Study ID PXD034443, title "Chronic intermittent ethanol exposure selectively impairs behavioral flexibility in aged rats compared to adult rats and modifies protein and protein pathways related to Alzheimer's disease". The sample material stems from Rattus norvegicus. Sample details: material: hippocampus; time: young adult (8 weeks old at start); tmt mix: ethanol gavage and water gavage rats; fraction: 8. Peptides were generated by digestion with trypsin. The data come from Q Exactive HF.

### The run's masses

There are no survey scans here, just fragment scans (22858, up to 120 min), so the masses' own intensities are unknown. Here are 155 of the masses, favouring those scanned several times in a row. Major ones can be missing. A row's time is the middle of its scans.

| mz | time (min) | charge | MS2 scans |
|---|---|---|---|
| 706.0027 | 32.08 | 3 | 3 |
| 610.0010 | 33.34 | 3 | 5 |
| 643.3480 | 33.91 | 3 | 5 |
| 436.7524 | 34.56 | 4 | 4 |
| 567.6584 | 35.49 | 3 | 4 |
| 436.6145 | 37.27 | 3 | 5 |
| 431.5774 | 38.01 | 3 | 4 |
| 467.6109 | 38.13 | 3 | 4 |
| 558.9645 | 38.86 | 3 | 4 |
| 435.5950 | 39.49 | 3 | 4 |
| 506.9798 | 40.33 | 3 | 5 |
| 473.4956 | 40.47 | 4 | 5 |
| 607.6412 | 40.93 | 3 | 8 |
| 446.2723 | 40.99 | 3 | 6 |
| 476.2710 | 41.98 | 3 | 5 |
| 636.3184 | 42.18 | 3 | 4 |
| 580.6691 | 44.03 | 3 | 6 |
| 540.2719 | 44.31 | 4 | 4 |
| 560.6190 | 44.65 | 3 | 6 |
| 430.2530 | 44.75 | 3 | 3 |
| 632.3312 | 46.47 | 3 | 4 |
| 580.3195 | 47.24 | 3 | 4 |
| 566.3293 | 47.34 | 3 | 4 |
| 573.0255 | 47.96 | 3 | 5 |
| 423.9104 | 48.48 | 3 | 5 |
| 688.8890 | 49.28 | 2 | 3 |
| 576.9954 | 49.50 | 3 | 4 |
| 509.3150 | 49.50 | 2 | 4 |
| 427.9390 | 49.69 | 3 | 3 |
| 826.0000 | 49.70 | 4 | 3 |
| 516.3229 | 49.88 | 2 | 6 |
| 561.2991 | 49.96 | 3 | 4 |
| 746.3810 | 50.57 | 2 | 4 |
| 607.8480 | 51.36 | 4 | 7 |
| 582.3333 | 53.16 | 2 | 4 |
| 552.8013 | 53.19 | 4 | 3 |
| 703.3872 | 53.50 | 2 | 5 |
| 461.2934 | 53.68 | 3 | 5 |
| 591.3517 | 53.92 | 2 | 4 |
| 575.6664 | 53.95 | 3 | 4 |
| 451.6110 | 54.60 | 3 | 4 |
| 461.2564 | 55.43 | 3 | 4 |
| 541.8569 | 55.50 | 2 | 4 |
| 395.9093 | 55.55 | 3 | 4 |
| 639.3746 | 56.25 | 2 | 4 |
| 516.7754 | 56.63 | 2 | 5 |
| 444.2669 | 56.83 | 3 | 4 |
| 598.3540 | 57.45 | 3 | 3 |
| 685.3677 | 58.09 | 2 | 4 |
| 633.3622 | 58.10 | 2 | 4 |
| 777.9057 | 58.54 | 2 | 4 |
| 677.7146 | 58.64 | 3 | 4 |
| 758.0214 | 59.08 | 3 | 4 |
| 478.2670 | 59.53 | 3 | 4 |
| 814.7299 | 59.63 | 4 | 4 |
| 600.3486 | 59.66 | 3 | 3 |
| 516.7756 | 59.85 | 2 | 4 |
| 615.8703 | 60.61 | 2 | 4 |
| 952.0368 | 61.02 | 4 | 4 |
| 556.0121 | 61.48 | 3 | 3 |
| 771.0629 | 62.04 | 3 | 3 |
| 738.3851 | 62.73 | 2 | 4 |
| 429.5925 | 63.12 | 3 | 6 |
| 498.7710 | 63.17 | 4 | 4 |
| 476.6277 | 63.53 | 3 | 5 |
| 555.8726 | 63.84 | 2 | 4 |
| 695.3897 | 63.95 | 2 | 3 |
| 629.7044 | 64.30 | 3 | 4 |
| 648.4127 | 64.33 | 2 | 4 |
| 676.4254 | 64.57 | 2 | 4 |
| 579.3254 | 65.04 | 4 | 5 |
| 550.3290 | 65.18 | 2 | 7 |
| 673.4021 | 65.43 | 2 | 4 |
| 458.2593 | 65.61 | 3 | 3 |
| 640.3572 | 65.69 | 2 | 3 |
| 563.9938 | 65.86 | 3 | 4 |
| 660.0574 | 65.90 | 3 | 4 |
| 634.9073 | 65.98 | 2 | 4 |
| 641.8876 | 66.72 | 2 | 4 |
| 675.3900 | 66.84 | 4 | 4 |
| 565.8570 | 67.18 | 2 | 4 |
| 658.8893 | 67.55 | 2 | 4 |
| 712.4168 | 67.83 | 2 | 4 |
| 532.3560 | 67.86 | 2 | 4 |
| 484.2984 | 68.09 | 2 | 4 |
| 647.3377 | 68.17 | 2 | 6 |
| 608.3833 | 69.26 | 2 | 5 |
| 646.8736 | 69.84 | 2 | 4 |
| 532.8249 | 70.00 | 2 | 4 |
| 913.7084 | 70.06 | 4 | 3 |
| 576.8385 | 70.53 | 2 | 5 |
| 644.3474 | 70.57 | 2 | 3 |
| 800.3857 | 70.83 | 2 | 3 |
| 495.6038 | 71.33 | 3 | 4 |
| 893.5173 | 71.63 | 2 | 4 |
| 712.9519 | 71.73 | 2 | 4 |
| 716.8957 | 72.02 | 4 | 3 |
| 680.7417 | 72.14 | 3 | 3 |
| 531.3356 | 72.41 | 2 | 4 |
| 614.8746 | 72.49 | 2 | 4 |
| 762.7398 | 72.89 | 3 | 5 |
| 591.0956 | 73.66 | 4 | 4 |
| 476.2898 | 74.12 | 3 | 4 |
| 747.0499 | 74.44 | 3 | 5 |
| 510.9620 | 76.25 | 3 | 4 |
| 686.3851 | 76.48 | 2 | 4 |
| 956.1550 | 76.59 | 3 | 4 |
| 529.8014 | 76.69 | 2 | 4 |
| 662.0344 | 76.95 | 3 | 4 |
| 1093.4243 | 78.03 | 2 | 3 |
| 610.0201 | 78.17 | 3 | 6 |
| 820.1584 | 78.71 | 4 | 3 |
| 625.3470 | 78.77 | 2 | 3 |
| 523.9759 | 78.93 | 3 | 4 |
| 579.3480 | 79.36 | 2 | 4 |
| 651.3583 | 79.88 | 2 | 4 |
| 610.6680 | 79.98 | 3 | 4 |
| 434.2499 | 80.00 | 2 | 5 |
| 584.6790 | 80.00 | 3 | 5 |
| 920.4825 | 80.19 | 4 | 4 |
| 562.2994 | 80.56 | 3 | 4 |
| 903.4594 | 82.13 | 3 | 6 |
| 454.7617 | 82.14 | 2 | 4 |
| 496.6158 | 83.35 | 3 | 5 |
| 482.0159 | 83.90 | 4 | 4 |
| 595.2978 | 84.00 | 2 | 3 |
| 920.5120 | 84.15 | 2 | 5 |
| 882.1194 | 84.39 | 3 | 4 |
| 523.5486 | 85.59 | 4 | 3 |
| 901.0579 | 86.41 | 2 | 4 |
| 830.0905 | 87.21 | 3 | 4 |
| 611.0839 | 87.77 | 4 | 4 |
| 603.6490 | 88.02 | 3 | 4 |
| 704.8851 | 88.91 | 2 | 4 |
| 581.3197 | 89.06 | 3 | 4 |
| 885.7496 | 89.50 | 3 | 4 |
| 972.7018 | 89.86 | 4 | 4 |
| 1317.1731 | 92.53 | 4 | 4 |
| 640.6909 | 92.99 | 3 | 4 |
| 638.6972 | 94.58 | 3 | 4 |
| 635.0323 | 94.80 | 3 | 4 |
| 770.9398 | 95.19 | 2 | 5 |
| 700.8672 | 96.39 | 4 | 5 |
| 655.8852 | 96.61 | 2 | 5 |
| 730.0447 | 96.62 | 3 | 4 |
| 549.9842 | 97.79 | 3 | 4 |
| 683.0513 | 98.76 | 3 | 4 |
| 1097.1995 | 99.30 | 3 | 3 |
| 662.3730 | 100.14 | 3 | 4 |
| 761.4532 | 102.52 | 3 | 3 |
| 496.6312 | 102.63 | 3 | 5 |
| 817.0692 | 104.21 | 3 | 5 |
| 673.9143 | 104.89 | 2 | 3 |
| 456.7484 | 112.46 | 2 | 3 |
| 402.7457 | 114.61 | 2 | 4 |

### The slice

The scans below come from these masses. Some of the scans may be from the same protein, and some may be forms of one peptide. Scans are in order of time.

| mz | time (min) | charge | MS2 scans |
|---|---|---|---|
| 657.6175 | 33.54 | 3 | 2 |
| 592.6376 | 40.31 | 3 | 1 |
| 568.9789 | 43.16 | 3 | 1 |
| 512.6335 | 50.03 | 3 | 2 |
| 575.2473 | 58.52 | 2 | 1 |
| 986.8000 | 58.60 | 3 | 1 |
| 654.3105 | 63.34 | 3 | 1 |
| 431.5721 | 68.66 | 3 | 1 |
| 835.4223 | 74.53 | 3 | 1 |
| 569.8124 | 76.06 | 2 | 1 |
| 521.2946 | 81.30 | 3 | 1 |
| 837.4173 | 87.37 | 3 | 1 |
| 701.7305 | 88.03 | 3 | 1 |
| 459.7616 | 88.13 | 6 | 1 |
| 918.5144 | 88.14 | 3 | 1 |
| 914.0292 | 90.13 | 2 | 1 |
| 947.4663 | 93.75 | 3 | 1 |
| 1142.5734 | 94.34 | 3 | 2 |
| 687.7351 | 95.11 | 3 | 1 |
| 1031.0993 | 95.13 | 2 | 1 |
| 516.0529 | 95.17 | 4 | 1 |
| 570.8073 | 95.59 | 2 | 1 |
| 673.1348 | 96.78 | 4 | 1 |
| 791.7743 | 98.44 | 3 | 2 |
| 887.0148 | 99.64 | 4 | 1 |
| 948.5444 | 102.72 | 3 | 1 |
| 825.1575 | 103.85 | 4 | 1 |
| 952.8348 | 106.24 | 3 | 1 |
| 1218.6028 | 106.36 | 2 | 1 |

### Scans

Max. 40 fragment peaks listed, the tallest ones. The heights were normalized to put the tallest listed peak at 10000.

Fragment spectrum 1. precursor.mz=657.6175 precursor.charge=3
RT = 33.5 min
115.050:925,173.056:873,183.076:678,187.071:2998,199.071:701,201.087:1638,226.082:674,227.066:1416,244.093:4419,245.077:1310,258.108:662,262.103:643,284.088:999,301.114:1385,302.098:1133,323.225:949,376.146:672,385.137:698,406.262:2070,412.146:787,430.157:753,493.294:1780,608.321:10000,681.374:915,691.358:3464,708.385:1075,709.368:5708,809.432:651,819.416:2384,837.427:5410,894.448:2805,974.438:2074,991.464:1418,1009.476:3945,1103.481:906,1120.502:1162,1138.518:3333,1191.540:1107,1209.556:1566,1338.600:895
Potential peptides:
1) (tmtpro)-TSDTQGDEAEAGEGGEN (99%)
Annotated peaks:
y1-H2O: 115.050
int(GD): 173.056
int(EA-H2O): 183.076
int(GE): 187.071
int(EA): 201.087
y2-H2O: 244.093
y2-NH3: 245.077
int(EAG): 258.108
y2: 262.103
y3-H2O: 301.114
y3-NH3: 302.098
y4: 376.146
b1: 406.262
int(QGDE): 430.157
b2: 493.294
b3: 608.321
a4: 681.374
b4-H2O: 691.358
b4: 709.368
a5: 809.432
b5-H2O: 819.416
b5: 837.427
b6: 894.448
b7-H2O: 991.464
b7: 1009.476
b8-H2O: 1120.502
b8: 1138.518
b9-H2O: 1191.540
b9: 1209.556
b10: 1338.600

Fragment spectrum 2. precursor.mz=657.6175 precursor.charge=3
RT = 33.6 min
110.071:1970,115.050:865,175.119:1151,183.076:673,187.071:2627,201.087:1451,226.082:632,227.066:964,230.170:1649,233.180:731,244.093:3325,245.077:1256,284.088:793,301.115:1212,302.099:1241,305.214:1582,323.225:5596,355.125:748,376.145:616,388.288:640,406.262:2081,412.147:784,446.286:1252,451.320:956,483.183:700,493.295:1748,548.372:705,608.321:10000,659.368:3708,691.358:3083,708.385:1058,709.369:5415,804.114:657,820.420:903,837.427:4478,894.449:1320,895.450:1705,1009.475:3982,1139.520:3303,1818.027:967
The same precursor as scan 1 and at about the same time. Shared peaks include that scan's b1, b2, b3, b4, b5, b6, b7 and y4.
Potential peptides:
1) (tmtpro)-TSDTQGDEAEAGEGGEN (99%)
Annotated peaks:
y1-H2O: 115.050
int(EA-H2O): 183.076
int(GE): 187.071
int(EA): 201.087
y2-H2O: 244.093
y2-NH3: 245.077
y3-H2O: 301.115
y3-NH3: 302.099
cleaved tag: 305.214
y4: 376.145
b1: 406.262
b2: 493.295
b3: 608.321
b4-H2O: 691.358
b4: 709.369
b5: 837.427
b6: 894.449
b7: 1009.475

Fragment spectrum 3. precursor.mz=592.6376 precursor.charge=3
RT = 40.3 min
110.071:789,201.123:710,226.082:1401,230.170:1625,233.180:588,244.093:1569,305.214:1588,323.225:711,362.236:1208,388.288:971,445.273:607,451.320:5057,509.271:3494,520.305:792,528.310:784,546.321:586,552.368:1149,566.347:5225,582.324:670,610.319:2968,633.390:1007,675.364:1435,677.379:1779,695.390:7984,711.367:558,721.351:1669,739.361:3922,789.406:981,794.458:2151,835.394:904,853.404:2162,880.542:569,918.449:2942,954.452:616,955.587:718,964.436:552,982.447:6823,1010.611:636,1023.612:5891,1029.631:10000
Potential peptides:
1) (tmtpro)-GM(ox)TENEVEDK(tmtpro) (99%)
Annotated peaks:
int(EN-H2O): 226.082
int(EN): 244.093
cleaved tag: 305.214
b1: 362.236
b2-CH4SO: 445.273
y1: 451.320
b2: 509.271
b3-CH4SO: 546.321
y2: 566.347
a3: 582.324
b3: 610.319
b4-CH4SO: 675.364
y3-H2O: 677.379
y3: 695.390
a4: 711.367
b4-H2O: 721.351
b4: 739.361
b5-CH4SO: 789.406
y4: 794.458
b5-H2O: 835.394
b5: 853.404
b6-CH4SO: 918.449
a6: 954.452
b6-H2O: 964.436
b6: 982.447

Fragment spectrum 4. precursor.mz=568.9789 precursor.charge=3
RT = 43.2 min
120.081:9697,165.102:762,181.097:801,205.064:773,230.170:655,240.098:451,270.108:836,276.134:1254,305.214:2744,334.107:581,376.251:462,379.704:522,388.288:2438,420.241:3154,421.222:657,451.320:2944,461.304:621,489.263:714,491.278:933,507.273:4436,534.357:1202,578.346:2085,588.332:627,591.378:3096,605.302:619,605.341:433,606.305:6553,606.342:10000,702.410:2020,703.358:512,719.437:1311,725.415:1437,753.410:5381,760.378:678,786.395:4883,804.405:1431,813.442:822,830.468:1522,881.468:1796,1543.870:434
Potential peptides: no peptide assigned

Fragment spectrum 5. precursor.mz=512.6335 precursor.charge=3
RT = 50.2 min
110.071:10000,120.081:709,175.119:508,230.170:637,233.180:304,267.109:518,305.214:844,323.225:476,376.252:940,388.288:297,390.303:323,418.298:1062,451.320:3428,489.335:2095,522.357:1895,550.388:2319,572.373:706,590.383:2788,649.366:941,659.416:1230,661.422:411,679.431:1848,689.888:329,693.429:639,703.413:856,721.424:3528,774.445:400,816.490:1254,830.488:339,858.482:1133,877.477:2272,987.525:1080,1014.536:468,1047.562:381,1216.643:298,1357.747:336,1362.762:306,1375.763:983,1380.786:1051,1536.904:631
Potential peptides:
1) (tmtpro)-AIC(cam)LDHAK(tmtpro) (99%)
Annotated peaks:
immonium H: 110.071
cleaved tag: 305.214
b1: 376.252
y1: 451.320
b2: 489.335
y2: 522.357
b3: 649.366
y3: 659.416
y4: 774.445
b5: 877.477
b6: 1014.536
y6: 1047.562

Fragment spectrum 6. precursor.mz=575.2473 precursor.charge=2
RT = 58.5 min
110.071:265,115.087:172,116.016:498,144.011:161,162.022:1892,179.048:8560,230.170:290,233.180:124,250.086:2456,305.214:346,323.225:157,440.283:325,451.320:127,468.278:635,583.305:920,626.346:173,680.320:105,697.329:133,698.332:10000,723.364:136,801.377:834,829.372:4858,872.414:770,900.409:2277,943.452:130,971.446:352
Potential peptides:
1) (tmtpro)-YDDMAAC(cam) (99%)
Annotated peaks:
y1: 179.048
y2: 250.086
cleaved tag: 305.214
a1: 440.283
b1: 468.278
b2: 583.305
b3-H2O: 680.320
b3: 698.332
a4: 801.377
b4: 829.372
a5: 872.414
b5: 900.409
a6: 943.452
b6: 971.446

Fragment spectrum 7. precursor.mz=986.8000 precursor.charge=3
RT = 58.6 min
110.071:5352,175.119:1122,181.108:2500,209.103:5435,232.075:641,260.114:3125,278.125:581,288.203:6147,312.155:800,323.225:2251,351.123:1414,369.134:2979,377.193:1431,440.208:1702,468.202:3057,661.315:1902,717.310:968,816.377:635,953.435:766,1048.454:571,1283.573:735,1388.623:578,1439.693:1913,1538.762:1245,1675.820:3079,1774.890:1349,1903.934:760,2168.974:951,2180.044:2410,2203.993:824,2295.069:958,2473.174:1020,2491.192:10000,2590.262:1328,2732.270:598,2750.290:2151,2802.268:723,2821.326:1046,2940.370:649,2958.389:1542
Potential peptides:
1) (tmtpro)-HAC(cam)VPVDFEEVHVSSNADEEDIR (60%)
Annotated peaks:
immonium H: 110.071
y1: 175.119
y2: 288.203
int(PVD): 312.155
y5: 661.315
int(PVDFEE): 717.310
y9: 1048.454
y19-H2O: 2168.974
p: 2958.389

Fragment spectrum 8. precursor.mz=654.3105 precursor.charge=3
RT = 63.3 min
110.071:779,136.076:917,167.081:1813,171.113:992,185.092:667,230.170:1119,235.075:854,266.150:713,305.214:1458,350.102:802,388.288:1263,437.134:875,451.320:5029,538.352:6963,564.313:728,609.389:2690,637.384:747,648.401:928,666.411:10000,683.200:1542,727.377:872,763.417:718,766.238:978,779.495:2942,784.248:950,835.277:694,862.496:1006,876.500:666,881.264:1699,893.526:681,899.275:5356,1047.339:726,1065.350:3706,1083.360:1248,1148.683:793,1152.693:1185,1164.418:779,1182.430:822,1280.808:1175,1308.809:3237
Potential peptides:
1) M(ox)SDSMDTDPSVLGASK(tmtpro) (99%)
Annotated peaks:
int(PS-H2O): 167.081
int(LG): 171.113
int(PS): 185.092
b2: 235.075
cleaved tag: 305.214
b3: 350.102
b4: 437.134
y1: 451.320
y2: 538.352
y3: 609.389
y4-H2O: 648.401
y4: 666.411
b6: 683.200
b7-H2O: 766.238
y5: 779.495
b7: 784.248
b8-CH4SO: 835.277
b8-H2O: 881.264
b8: 899.275
b10-H2O: 1065.350
b10: 1083.360
b11-H2O: 1164.418
b11: 1182.430

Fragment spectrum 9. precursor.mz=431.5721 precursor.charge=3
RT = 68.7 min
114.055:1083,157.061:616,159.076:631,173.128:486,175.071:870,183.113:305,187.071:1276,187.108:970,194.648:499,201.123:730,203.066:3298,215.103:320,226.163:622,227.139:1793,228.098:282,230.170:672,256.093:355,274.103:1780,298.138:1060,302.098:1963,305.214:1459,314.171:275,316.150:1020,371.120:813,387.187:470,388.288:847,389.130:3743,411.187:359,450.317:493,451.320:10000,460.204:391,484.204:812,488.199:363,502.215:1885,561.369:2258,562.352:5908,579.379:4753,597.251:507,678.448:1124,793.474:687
Potential peptides:
1) (ac)-ALSDADVQK(tmtpro) (99%)
Annotated peaks:
b1: 114.055
int(DA-CO): 159.076
int(LS-CO): 173.128
int(SD-CO): 175.071
int(LS-H2O): 183.113
int(DA): 187.071
int(DV-CO): 187.108
int(LS): 201.123
int(SD): 203.066
int(DV): 215.103
y1++: 226.163
b2: 227.139
int(SDA-H2O): 256.093
int(SDA): 274.103
int(LSD-H2O): 298.138
int(DAD): 302.098
cleaved tag: 305.214
b3: 314.171
int(LSD): 316.150
int(LSDA): 387.187
int(SDAD): 389.130
b4-H2O: 411.187
y1: 451.320
y2-H2O: 561.369
y2-NH3: 562.352
y2: 579.379
b6-H2O: 597.251
y3: 678.448
y4: 793.474

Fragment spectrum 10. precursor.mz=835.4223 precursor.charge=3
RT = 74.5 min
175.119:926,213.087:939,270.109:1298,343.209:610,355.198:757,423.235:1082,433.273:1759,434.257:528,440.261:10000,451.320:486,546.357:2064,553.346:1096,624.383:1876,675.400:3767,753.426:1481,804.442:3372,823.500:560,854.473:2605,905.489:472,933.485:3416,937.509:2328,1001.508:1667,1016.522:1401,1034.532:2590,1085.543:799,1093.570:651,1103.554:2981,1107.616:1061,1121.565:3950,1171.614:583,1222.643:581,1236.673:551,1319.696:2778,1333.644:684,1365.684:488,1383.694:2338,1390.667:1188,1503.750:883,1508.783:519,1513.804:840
Potential peptides:
1) (tmtpro)-QLEEETSPDGIM(ox)TEALPPAR (99%)
Annotated peaks:
y1: 175.119
int(PD): 213.087
int(PDG): 270.109
y3: 343.209
y4-NH3: 423.235
b1: 433.273
y4: 440.261
b2: 546.357
y5: 553.346
y6: 624.383
b3: 675.400
y7: 753.426
b4: 804.442
y8: 854.473
a5: 905.489
b5: 933.485
y9-CH4SO: 937.509
y9: 1001.508
b6-H2O: 1016.522
b6: 1034.532
a7: 1093.570
b7-H2O: 1103.554
y11-CH4SO: 1107.616
b7: 1121.565
y11: 1171.614
y12-CH4SO: 1222.643
y13-CH4SO: 1319.696
b9: 1333.644
y13-H2O: 1365.684
y13: 1383.694
b10: 1390.667
b11: 1503.750

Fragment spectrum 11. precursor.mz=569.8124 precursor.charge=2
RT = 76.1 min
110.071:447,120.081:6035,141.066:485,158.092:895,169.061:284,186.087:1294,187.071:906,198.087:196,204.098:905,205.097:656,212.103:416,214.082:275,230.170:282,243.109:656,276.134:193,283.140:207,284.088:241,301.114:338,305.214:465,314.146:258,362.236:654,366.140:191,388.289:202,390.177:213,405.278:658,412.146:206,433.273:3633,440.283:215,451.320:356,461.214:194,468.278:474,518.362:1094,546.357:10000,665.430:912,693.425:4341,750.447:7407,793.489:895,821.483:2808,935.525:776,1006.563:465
Potential peptides:
1) (tmtpro)-GALFGANAN (99%)
Annotated peaks:
immonium F: 120.081
y2-H2O: 186.087
y2-NH3: 187.071
y2: 204.098
int(FG): 205.097
int(GAN): 243.109
int(FGA): 276.134
y3-NH3: 301.114
cleaved tag: 305.214
int(GANA): 314.146
b1: 362.236
int(FGAN): 390.177
a2: 405.278
b2: 433.273
a3: 518.362
b3: 546.357
a4: 665.430
b4: 693.425
b5: 750.447
a6: 793.489
b6: 821.483
b7: 935.525
b8: 1006.563

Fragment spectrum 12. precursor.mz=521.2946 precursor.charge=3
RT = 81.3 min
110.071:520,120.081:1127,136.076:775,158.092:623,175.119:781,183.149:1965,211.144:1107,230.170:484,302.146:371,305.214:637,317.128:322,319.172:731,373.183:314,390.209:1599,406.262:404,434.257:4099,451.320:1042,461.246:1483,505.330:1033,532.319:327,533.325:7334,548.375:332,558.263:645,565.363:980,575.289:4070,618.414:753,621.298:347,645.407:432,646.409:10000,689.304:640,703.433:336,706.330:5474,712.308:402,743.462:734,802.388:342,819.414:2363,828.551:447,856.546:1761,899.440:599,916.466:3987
Potential peptides:
1) (tmtpro)-EVLPLMNAAGSR (99%)
Annotated peaks:
y1-NH3: 158.092
y1: 175.119
int(LP-CO): 183.149
int(LP): 211.144
y3-NH3: 302.146
cleaved tag: 305.214
int(MNA): 317.128
y3: 319.172
y4-NH3: 373.183
y4: 390.209
a1: 406.262
b1: 434.257
y5: 461.246
a2: 505.330
b2: 533.325
y6-NH3: 558.263
y6: 575.289
a3: 618.414
b3: 646.409
y7-NH3: 689.304
y7: 706.330
b4: 743.462
y8-NH3: 802.388
y8: 819.414
a5: 828.551
b5: 856.546
y9-NH3: 899.440
y9: 916.466

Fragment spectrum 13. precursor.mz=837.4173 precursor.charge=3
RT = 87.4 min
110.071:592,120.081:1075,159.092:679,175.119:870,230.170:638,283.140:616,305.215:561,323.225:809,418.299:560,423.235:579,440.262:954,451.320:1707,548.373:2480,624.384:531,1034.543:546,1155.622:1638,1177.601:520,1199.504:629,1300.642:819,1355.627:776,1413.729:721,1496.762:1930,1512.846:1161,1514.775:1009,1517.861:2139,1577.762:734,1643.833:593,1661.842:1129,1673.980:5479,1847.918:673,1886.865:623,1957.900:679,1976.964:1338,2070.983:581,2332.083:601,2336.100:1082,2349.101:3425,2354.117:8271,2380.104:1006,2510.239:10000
Potential peptides:
1) (tmtpro)-QLEEETSPDGIMTEALPPAR with a sodium ion in place of a proton (+21.982 Da); the site is not settled (40%)
Annotated peaks:
y1: 175.119
cleaved tag: 305.215
y4-NH3: 423.235
y4: 440.262
y6: 624.384
b6: 1034.543
y11: 1155.622
b9: 1355.627
y15: 1577.762
b14: 1886.865
b15: 1957.900
b16: 2070.983
p: 2510.239

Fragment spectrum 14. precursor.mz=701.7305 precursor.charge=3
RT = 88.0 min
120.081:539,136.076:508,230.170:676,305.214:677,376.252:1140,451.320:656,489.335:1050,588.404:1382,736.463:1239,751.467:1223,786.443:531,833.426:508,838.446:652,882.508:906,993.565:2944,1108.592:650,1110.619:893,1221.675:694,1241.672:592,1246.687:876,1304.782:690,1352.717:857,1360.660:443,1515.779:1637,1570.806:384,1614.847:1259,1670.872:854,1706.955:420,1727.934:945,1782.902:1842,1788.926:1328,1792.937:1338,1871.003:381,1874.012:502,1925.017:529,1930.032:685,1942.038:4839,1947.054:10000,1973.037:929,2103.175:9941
Potential peptides:
1) (tmtpro)-AIVYMIDAADREK(tmtpro) (99%)
Annotated peaks:
immonium Y: 136.076
cleaved tag: 305.214
b1: 376.252
y1: 451.320
b2: 489.335
b3: 588.404
y3: 736.463
b4: 751.467
b5: 882.508
y6: 993.565
y7: 1108.592
b7: 1110.619
y8: 1221.675
y9: 1352.717
y10: 1515.779
y11: 1614.847
y12: 1727.934
p: 2103.175

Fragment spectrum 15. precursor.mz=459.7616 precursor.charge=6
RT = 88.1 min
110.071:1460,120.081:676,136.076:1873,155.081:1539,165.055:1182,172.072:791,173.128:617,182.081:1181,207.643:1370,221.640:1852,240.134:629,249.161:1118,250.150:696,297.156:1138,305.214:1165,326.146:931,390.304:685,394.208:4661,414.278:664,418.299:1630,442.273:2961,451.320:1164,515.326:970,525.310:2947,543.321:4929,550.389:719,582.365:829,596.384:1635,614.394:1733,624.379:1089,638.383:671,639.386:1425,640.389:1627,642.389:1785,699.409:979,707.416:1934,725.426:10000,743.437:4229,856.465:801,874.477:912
Potential peptides:
1) (tmtpro)-HTVTMIPGDGIGPELMLHVK(tmtpro) (90%)
Annotated peaks:
immonium H: 110.071
int(PG): 155.081
b1++: 221.640
cleaved tag: 305.214
a1: 414.278
b1: 442.273
y1: 451.320
a2: 515.326
b2-H2O: 525.310
b2: 543.321
y2: 550.389
a3: 614.394
b3-H2O: 624.379
b3: 642.389
b4-H2O: 725.426
b4: 743.437
b5-H2O: 856.465
b5: 874.477

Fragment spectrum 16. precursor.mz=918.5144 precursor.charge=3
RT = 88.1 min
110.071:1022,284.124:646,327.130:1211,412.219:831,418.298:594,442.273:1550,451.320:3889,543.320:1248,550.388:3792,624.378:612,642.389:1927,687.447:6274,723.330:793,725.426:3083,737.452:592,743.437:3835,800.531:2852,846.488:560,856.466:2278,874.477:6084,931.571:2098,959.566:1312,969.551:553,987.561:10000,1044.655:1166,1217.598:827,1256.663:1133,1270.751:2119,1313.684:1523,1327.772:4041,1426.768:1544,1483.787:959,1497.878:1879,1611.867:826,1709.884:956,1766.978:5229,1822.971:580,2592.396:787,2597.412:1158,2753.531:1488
Same neutral mass as scan 15, at another charge and at about the same time. Recurring here: that scan's b1, b2, b3, b4, b5, y1 and y2.
Potential peptides:
1) (tmtpro)-HTVTMIPGDGIGPELMLHVK(tmtpro) (99%)
Annotated peaks:
immonium H: 110.071
int(GPE): 284.124
int(PGDG): 327.130
b1: 442.273
y1: 451.320
b2: 543.320
y2: 550.388
b3-H2O: 624.378
b3: 642.389
y3: 687.447
b4-H2O: 725.426
b4: 743.437
y4: 800.531
b5-H2O: 856.466
b5: 874.477
y5: 931.571
a6: 959.566
b6-H2O: 969.551
b6: 987.561
y6: 1044.655
b9: 1256.663
y8: 1270.751
b10: 1313.684
y9: 1327.772
b11: 1426.768
b12: 1483.787
y11: 1497.878
b14: 1709.884
y14: 1766.978
b15: 1822.971
p: 2753.531

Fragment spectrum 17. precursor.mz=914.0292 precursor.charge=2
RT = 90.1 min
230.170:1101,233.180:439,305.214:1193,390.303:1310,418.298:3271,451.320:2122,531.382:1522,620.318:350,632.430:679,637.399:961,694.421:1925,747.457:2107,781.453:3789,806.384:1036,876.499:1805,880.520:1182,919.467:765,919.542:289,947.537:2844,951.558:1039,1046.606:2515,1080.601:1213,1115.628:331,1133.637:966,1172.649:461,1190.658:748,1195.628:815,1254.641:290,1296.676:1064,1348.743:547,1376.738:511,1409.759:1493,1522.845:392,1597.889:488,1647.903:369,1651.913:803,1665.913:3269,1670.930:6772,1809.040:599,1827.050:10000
Potential peptides:
1) (tmtpro)-ILTDEAVSGWK(tmtpro) (99%)
Annotated peaks:
cleaved tag: 305.214
a1: 390.303
b1: 418.298
y1: 451.320
b2: 531.382
b3: 632.430
y2: 637.399
y3: 694.421
b4: 747.457
y4: 781.453
b5: 876.499
y5: 880.520
a6: 919.542
b6: 947.537
y6: 951.558
b7: 1046.606
y7: 1080.601
b8-H2O: 1115.628
b8: 1133.637
b9-H2O: 1172.649
b9: 1190.658
y8: 1195.628
y9: 1296.676
a10: 1348.743
b10: 1376.738
y10: 1409.759
p: 1827.050

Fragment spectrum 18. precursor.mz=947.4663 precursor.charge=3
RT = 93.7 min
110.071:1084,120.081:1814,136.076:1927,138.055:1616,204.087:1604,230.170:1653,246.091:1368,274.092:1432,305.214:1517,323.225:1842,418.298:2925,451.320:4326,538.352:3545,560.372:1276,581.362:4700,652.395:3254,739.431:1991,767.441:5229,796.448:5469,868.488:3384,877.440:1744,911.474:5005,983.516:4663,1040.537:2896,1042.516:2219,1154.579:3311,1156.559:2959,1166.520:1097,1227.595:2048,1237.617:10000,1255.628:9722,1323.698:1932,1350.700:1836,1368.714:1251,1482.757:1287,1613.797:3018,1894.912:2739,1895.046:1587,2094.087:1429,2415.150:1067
Potential peptides:
1) (tmtpro)-LYWTDGNTINMANMDGSNSK(tmtpro) (99%)
Annotated peaks:
immonium Y: 136.076
int(NM): 246.091
cleaved tag: 305.214
b1: 418.298
y1: 451.320
y2: 538.352
b2: 581.362
y3: 652.395
y4: 739.431
b3: 767.441
y5: 796.448
b4: 868.488
y6: 911.474
b5: 983.516
b6: 1040.537
y7: 1042.516
b7: 1154.579
y8: 1156.559
y9: 1227.595
b8-H2O: 1237.617
b8: 1255.628
b9-H2O: 1350.700
b9: 1368.714
b10: 1482.757
b11: 1613.797

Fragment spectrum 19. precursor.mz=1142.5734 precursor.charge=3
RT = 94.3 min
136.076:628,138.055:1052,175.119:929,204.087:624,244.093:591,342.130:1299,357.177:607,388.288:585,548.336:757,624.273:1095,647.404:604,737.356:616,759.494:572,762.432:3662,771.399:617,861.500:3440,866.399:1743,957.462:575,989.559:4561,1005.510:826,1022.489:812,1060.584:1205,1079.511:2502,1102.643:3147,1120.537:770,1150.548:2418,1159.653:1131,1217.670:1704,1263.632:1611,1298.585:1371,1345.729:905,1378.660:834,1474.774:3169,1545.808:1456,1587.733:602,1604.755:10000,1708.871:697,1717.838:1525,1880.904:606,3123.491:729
Potential peptides:
1) K(tmtpro)DVDVQIDQEAYLPEDIAGGVEIYNGDR (99%)
Annotated peaks:
immonium Y: 136.076
y1: 175.119
int(DQ): 244.093
int(PED): 342.130
int(QID): 357.177
b2: 548.336
y5: 624.273
b3: 647.404
y6: 737.356
b4: 762.432
b5: 861.500
y7: 866.399
b6: 989.559
y9: 1022.489
y10: 1079.511
b7: 1102.643
y11: 1150.548
b8: 1217.670
y12: 1263.632
b9: 1345.729
y13: 1378.660
b10: 1474.774
b11: 1545.808
y15-NH3: 1587.733
y15: 1604.755
b12: 1708.871
y16: 1717.838
y17: 1880.904

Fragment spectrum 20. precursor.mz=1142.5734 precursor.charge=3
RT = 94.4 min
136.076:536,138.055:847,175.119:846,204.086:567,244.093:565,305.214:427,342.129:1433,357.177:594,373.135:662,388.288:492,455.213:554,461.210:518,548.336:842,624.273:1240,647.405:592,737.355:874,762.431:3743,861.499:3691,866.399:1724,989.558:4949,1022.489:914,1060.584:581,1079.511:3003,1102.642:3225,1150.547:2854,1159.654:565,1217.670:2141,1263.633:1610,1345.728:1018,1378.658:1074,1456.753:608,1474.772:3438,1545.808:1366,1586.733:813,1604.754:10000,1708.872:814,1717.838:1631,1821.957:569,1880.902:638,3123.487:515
Same precursor as scan 19 and at about the same time. The peaks in common include scan 19's y9, y10, y11, y12, y13, y15, y16 and y17.
Potential peptides:
1) K(tmtpro)DVDVQIDQEAYLPEDIAGGVEIYNGDR (99%)
Annotated peaks:
immonium Y: 136.076
y1: 175.119
int(DQ): 244.093
cleaved tag: 305.214
int(PED): 342.129
int(QID): 357.177
int(DQE): 373.135
int(LPED): 455.213
y4: 461.210
b2: 548.336
y5: 624.273
b3: 647.405
y6: 737.355
b4: 762.431
b5: 861.499
y7: 866.399
b6: 989.558
y9: 1022.489
y10: 1079.511
b7: 1102.642
y11: 1150.547
b8: 1217.670
y12: 1263.633
b9: 1345.728
y13: 1378.658
b10-H2O: 1456.753
b10: 1474.772
b11: 1545.808
y15-H2O: 1586.733
y15: 1604.754
b12: 1708.872
y16: 1717.838
b13: 1821.957
y17: 1880.902

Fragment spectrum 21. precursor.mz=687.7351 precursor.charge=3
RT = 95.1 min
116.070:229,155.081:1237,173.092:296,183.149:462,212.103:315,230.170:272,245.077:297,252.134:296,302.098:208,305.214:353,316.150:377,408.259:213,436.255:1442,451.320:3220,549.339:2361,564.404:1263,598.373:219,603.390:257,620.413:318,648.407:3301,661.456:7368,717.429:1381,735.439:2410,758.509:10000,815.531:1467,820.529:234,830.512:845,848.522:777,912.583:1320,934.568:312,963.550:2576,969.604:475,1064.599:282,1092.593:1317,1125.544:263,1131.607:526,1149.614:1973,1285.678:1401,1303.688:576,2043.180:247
Potential peptides:
1) (tmtpro)-MLVSLDEGPGPPIK(tmtpro) (99%)
Annotated peaks:
int(GP): 155.081
int(GPG): 212.103
int(DE): 245.077
int(PGP): 252.134
int(DEG): 302.098
cleaved tag: 305.214
int(SLD): 316.150
a1: 408.259
b1: 436.255
y1: 451.320
b2: 549.339
y2: 564.404
a3: 620.413
b3: 648.407
y3: 661.456
b4-H2O: 717.429
b4: 735.439
y4: 758.509
y5: 815.531
a5: 820.529
b5-H2O: 830.512
b5: 848.522
y6: 912.583
b6: 963.550
y7: 969.604
a7: 1064.599
b7: 1092.593
b8-H2O: 1131.607
b8: 1149.614
b10-H2O: 1285.678
b10: 1303.688

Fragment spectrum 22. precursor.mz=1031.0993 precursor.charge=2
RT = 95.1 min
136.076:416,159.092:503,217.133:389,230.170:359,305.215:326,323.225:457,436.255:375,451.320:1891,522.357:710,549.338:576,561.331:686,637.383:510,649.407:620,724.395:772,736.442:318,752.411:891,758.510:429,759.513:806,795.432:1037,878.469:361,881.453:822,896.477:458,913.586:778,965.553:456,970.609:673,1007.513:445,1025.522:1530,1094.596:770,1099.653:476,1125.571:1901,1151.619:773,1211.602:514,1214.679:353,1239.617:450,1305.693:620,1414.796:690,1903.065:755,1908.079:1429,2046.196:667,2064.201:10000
Same neutral mass as scan 21, in a different charge state and at about the same time. The peaks in common include scan 21's b1, b2, y1 and y4.
Potential peptides:
1) (tmtpro)-MLVSLDEGPGPPIK(tmtpro) (70%)
Annotated peaks:
cleaved tag: 305.215
b1: 436.255
y1: 451.320
b2: 549.338
y4: 758.510

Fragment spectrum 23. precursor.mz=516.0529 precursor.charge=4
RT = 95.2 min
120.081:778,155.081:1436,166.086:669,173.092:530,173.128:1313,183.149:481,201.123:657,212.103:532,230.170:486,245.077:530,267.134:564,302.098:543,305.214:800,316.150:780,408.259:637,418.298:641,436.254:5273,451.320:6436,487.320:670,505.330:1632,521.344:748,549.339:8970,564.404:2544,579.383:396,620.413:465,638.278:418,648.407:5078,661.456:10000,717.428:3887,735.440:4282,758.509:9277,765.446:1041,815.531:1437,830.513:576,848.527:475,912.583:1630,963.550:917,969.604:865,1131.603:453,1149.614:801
The same neutral mass as scan 21, in a different charge state and at about the same time. The peaks in common include scan 21's b8, y1, y2, y3, y4, y5, y6 and y7.
Potential peptides:
1) (tmtpro)-MLVSLDEGPGPPIK(tmtpro) (99%)
Annotated peaks:
int(GP): 155.081
int(SL-CO): 173.128
int(SL): 201.123
int(GPG): 212.103
int(DE): 245.077
int(DEG): 302.098
cleaved tag: 305.214
int(SLD): 316.150
a1: 408.259
b1: 436.254
y1: 451.320
a2: 521.344
b2: 549.339
y2: 564.404
a3: 620.413
b3: 648.407
y3: 661.456
b4-H2O: 717.428
b4: 735.440
y4: 758.509
y5: 815.531
b5-H2O: 830.513
b5: 848.527
y6: 912.583
b6: 963.550
y7: 969.604
b8-H2O: 1131.603
b8: 1149.614

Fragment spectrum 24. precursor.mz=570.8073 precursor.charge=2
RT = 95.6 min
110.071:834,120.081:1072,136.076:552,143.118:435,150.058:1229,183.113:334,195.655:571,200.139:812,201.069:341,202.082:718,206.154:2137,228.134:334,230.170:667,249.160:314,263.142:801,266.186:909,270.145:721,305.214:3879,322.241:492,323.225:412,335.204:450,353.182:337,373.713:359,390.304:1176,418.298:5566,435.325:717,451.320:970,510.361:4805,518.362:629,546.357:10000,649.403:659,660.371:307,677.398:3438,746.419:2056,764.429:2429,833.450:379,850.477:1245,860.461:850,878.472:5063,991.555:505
Potential peptides:
1) (tmtpro)-IQMSNLM (99%)
Annotated peaks:
y1: 150.058
int(NL-CO): 200.139
int(SN): 202.082
int(NL): 228.134
y2: 263.142
cleaved tag: 305.214
a1: 390.304
b1: 418.298
a2: 518.362
b2: 546.357
a3: 649.403
b3-NH3: 660.371
b3: 677.398
b4-H2O: 746.419
b4: 764.429
a5: 850.477
b5-H2O: 860.461
b5: 878.472
b6: 991.555

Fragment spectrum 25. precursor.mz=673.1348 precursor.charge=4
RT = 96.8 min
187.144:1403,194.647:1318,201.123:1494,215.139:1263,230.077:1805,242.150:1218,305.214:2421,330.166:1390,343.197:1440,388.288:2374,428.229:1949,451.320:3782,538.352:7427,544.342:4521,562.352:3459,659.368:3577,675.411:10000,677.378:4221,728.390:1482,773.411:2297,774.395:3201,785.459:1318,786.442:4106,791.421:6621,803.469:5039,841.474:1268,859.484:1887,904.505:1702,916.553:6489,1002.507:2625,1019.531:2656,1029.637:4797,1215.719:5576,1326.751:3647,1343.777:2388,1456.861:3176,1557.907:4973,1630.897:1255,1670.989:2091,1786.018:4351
Potential peptides:
1) EK(tmtpro)DNIDITLQWLIQHSK(tmtpro) (99%)
Annotated peaks:
int(IT-CO): 187.144
int(IT): 215.139
int(DN): 230.077
int(LQ): 242.150
cleaved tag: 305.214
int(DIT): 330.166
int(TLQ): 343.197
int(LQW): 428.229
y1: 451.320
y2: 538.352
b2-H2O: 544.342
b2: 562.352
b3-H2O: 659.368
y3: 675.411
b3: 677.378
b4-H2O: 773.411
b4-NH3: 774.395
y4-H2O: 785.459
y4-NH3: 786.442
b4: 791.421
y4: 803.469
b5: 904.505
y5: 916.553
b6-NH3: 1002.507
b6: 1019.531
y6: 1029.637
y7: 1215.719
y8-NH3: 1326.751
y8: 1343.777
y9: 1456.861
y10: 1557.907
y11: 1670.989
y12: 1786.018

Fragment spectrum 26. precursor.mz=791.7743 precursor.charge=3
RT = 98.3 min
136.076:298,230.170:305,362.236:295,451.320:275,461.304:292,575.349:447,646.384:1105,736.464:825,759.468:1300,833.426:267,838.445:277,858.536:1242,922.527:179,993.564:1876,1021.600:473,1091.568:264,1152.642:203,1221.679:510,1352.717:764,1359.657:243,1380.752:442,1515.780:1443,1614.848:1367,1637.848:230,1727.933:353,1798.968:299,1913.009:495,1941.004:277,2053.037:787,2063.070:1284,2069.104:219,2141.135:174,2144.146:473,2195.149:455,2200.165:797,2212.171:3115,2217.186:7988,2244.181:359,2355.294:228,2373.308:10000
Against scan 14, the neutral mass is about 270.13 Da heavier. The peaks in common include that scan's y1, y3, y6, y8, y9, y10, y11 and y12. Moved by the same mass: scan 14's b1 to 646.384 (b4 here), b2 to 759.468 (b5 here), b3 to 858.536 (b6 here), b4 to 1021.600 (b7 here), b5 to 1152.642 (b8 here).
Potential peptides:
1) (tmtpro)-GVNAIVYMIDAADREK(tmtpro) (99%)
Annotated peaks:
immonium Y: 136.076
b1: 362.236
y1: 451.320
b2: 461.304
b3: 575.349
b4: 646.384
y3: 736.464
b5: 759.468
b6: 858.536
y5: 922.527
y6: 993.564
b7: 1021.600
y7-NH3: 1091.568
b8: 1152.642
y8: 1221.679
y9: 1352.717
b10: 1380.752
y10: 1515.780
y11: 1614.848
b13: 1637.848
y12: 1727.933
y13: 1798.968
y14: 1913.009
p: 2373.308

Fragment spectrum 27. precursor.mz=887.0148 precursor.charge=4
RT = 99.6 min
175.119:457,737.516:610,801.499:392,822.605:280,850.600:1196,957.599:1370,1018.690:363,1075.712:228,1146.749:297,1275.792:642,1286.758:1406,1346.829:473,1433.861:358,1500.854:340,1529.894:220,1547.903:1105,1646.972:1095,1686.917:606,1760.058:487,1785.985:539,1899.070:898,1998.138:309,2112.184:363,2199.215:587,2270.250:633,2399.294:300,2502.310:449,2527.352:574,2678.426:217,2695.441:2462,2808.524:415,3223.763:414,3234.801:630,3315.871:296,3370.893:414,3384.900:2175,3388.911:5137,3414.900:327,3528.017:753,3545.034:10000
Potential peptides:
1) (tmtpro)-K(tmtpro)IPAGAEASNVLVGEVDTLDRPIVAFVR (99%)
Annotated peaks:
y1: 175.119
b1: 737.516
y7: 801.499
a2: 822.605
b2: 850.600
y8: 957.599
b4: 1018.690
b5: 1075.712
b6: 1146.749
b7: 1275.792
y11: 1286.758
b8: 1346.829
b9: 1433.861
y13: 1500.854
b10-H2O: 1529.894
b10: 1547.903
b11: 1646.972
y15: 1686.917
b12: 1760.058
y16: 1785.985
y17: 1899.070
y18: 1998.138
y19: 2112.184
y20: 2199.215
y21: 2270.250
y22: 2399.294
y24: 2527.352
y26-NH3: 2678.426
y26: 2695.441
y27: 2808.524
p: 3545.034

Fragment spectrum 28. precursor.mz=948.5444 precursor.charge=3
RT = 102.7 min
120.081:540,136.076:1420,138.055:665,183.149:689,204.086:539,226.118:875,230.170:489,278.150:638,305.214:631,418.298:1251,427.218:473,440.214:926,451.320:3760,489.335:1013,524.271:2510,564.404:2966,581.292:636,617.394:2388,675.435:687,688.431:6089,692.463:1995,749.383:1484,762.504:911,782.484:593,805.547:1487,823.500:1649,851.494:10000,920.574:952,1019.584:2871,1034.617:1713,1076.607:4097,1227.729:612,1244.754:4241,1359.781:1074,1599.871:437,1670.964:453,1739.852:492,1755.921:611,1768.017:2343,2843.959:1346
Potential peptides:
1) (tmtpro)-LAQAYPAGPPTLDPINDLQLK(tmtpro) (99%)
Annotated peaks:
immonium Y: 136.076
int(PAG): 226.118
cleaved tag: 305.214
b1: 418.298
int(PTLD): 427.218
int(DPIN): 440.214
y1: 451.320
b2: 489.335
int(PPTLD): 524.271
y2: 564.404
b3: 617.394
y3-NH3: 675.435
b4: 688.431
y3: 692.463
y4: 805.547
a5: 823.500
b5: 851.494
y5: 920.574
b7: 1019.584
y6: 1034.617
b8: 1076.607
y8-NH3: 1227.729
y8: 1244.754
y9: 1359.781
b13: 1599.871
y12: 1670.964
y13: 1768.017

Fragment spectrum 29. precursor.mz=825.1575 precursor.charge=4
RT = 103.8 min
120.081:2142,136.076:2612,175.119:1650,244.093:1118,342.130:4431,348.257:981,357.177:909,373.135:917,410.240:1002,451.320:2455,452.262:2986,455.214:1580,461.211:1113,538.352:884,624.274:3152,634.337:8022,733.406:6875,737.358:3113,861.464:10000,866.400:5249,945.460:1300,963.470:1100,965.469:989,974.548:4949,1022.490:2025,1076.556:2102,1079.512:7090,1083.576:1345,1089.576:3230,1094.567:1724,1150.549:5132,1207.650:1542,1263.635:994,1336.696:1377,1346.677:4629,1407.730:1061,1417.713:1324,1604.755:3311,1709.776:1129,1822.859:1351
Compared with scan 19, this peptide measures about 128.10 Da lighter. Recurring here: that scan's y5, y6, y7, y9, y10, y11, y12 and y15. Shifted by that mass: that scan's b4 to 634.337 (b3 here), b5 to 733.406 (b4 here), b6 to 861.464 (b5 here), b7 to 974.548 (b6 here), b8 to 1089.576 (b7 here).
Potential peptides:
1) (tmtpro)-DVDVQIDQEAYLPEDIAGGVEIYNGDR (99%)
Annotated peaks:
immonium Y: 136.076
y1: 175.119
int(DQ): 244.093
int(PED): 342.130
int(QID): 357.177
int(DQE): 373.135
int(LPED): 455.214
y4: 461.211
y5: 624.274
b3: 634.337
b4: 733.406
y6: 737.358
b5: 861.464
y7: 866.400
y8: 965.469
b6: 974.548
y9: 1022.490
y10: 1079.512
b7: 1089.576
y11: 1150.549
y12: 1263.635
b9: 1346.677
b10: 1417.713
y15: 1604.755

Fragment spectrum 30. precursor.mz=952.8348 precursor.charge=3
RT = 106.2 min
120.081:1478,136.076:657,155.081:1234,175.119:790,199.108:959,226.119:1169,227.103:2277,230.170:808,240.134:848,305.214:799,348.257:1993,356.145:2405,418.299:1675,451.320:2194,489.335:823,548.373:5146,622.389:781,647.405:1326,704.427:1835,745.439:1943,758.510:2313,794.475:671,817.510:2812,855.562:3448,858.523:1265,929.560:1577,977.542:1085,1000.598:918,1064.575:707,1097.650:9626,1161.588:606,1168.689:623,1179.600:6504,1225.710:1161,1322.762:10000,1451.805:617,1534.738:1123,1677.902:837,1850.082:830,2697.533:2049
Potential peptides:
1) (tmtpro)-LAGTGLC(cam)SDPEEPGAPAAIMVNLLR (99%)
Annotated peaks:
int(PG): 155.081
y1: 175.119
int(PE-CO): 199.108
int(PGA): 226.119
int(PE): 227.103
int(APA): 240.134
cleaved tag: 305.214
int(PEE): 356.145
b1: 418.299
b2: 489.335
b4: 647.405
b5: 704.427
y6: 745.439
b6: 817.510
y7: 858.523
y8: 929.560
b7: 977.542
y9: 1000.598
b8: 1064.575
y10: 1097.650
b9-H2O: 1161.588
y11: 1168.689
b9: 1179.600
y12: 1225.710
y13: 1322.762
y14: 1451.805
b12: 1534.738
y16: 1677.902

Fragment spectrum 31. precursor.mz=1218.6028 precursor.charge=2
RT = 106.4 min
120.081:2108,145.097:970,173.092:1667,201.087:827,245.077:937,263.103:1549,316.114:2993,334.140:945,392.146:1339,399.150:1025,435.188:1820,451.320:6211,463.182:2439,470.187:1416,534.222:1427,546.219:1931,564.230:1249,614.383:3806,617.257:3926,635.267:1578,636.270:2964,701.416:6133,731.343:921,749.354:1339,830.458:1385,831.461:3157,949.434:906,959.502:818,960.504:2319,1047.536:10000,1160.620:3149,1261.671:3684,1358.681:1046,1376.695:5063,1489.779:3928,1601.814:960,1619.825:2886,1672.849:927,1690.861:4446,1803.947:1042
Potential peptides:
1) TAFDEAIAELDTLSEESYK(tmtpro) (99%)
Annotated peaks:
immonium F: 120.081
a2: 145.097
b2: 173.092
int(DEA): 316.114
int(AFD): 334.140
int(FDE): 392.146
b4: 435.188
y1: 451.320
int(AFDE): 463.182
b5-H2O: 546.219
b5: 564.230
y2: 614.383
b6-H2O: 617.257
b6: 635.267
y3: 701.416
y4: 830.458
y5: 959.502

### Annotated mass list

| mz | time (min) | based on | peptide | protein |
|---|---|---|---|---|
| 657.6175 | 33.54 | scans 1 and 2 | (tmtpro)-TSDTQGDEAEAGEGGEN | Ywhaz |
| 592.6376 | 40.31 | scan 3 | (tmtpro)-GM(ox)TENEVEDK(tmtpro) | Cul2 |
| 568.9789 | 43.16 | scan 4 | no label | - |
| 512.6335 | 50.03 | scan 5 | (tmtpro)-AIC(cam)LDHAK(tmtpro) | Usp9x |
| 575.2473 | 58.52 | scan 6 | (tmtpro)-YDDMAAC(cam) | Ywhaz |
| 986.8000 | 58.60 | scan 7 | (tmtpro)-HAC(cam)VPVDFEEVHVSSNADEEDIR (uncertain) | Idh3g, if the peptide is right |
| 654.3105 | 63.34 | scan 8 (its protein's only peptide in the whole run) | M(ox)SDSMDTDPSVLGASK(tmtpro) | Rab3b (rests on one peptide) |
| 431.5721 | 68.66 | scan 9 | (ac)-ALSDADVQK(tmtpro) | Atp6v1e1 |
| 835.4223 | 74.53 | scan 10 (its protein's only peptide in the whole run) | (tmtpro)-QLEEETSPDGIM(ox)TEALPPAR | Ndufb9 (rests on one peptide) |
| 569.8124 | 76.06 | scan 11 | (tmtpro)-GALFGANAN | Atp6v1e1 |
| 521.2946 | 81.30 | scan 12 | (tmtpro)-EVLPLMNAAGSR | Nlrx1 |
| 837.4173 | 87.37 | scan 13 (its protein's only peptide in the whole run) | (tmtpro)-QLEEETSPDGIMTEALPPAR with a sodium ion in place of a proton (+21.982 Da); the site is not settled (only a guess) | Ndufb9, if the peptide is right (rests on one peptide) |
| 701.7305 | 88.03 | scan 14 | (tmtpro)-AIVYMIDAADREK(tmtpro) | Arl8b |
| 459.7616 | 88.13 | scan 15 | (tmtpro)-HTVTMIPGDGIGPELMLHVK(tmtpro) | Idh3g |
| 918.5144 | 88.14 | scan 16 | (tmtpro)-HTVTMIPGDGIGPELMLHVK(tmtpro) | Idh3g |
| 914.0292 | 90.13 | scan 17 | (tmtpro)-ILTDEAVSGWK(tmtpro) | Usp9x |
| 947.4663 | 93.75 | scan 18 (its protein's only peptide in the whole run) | (tmtpro)-LYWTDGNTINMANMDGSNSK(tmtpro) | Lrp1b (rests on one peptide) |
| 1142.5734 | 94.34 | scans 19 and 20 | K(tmtpro)DVDVQIDQEAYLPEDIAGGVEIYNGDR | a variant or close relative of Atp6v1e1 |
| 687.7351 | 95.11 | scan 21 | (tmtpro)-MLVSLDEGPGPPIK(tmtpro) | Usp9x |
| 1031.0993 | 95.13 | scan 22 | (tmtpro)-MLVSLDEGPGPPIK(tmtpro) (uncertain) | Usp9x, if the peptide is right |
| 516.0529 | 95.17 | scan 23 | (tmtpro)-MLVSLDEGPGPPIK(tmtpro) | Usp9x |
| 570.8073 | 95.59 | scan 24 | (tmtpro)-IQMSNLM | Atp6v1e1 |
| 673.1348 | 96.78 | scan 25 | EK(tmtpro)DNIDITLQWLIQHSK(tmtpro) | Arl8b |
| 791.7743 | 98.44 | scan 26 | (tmtpro)-GVNAIVYMIDAADREK(tmtpro) | Arl8b |
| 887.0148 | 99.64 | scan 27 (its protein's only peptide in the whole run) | (tmtpro)-K(tmtpro)IPAGAEASNVLVGEVDTLDRPIVAFVR | Slc4a8 (rests on one peptide) |
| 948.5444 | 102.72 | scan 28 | (tmtpro)-LAQAYPAGPPTLDPINDLQLK(tmtpro) | Skic2 |
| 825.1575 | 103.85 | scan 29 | (tmtpro)-DVDVQIDQEAYLPEDIAGGVEIYNGDR | a variant or close relative of Atp6v1e1 |
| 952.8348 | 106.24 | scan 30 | (tmtpro)-LAGTGLC(cam)SDPEEPGAPAAIMVNLLR | Nlrx1 |
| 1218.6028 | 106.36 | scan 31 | TAFDEAIAELDTLSEESYK(tmtpro) | Ywhaz |

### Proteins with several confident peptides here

- Scans 1, 2, 6 and 31: 3 peptides of 14-3-3 protein zeta/delta (Ywhaz, P63102). These scans cover residues 19-25, 194-212 and 229-245 of its 245 residues.
- Scans 5, 17, 21 and 23: 3 peptides of ubiquitinyl hydrolase 1 (Usp9x, A0A0G2K2C7). These scans cover residues 131-141, 1064-1071 and 2211-2224 of its 2559 residues. Scan 22 may belong here too.
- Scans 9, 11, 19, 20, 24 and 29: 5 peptides of V-type proton ATPase subunit E 1 (Atp6v1e1, Q6PCU2) or of its close relatives.
- Scans 12 and 30: 2 peptides of NLR family member X1 (Nlrx1, Q5FVQ8). These scans cover residues 223-234 and 251-275 of its 973 residues.
- Scans 14, 25 and 26: 3 peptides of ADP-ribosylation factor-like protein 8B (Arl8b, Q66HA6). These scans cover residues 88-103 and 166-182 of its 186 residues.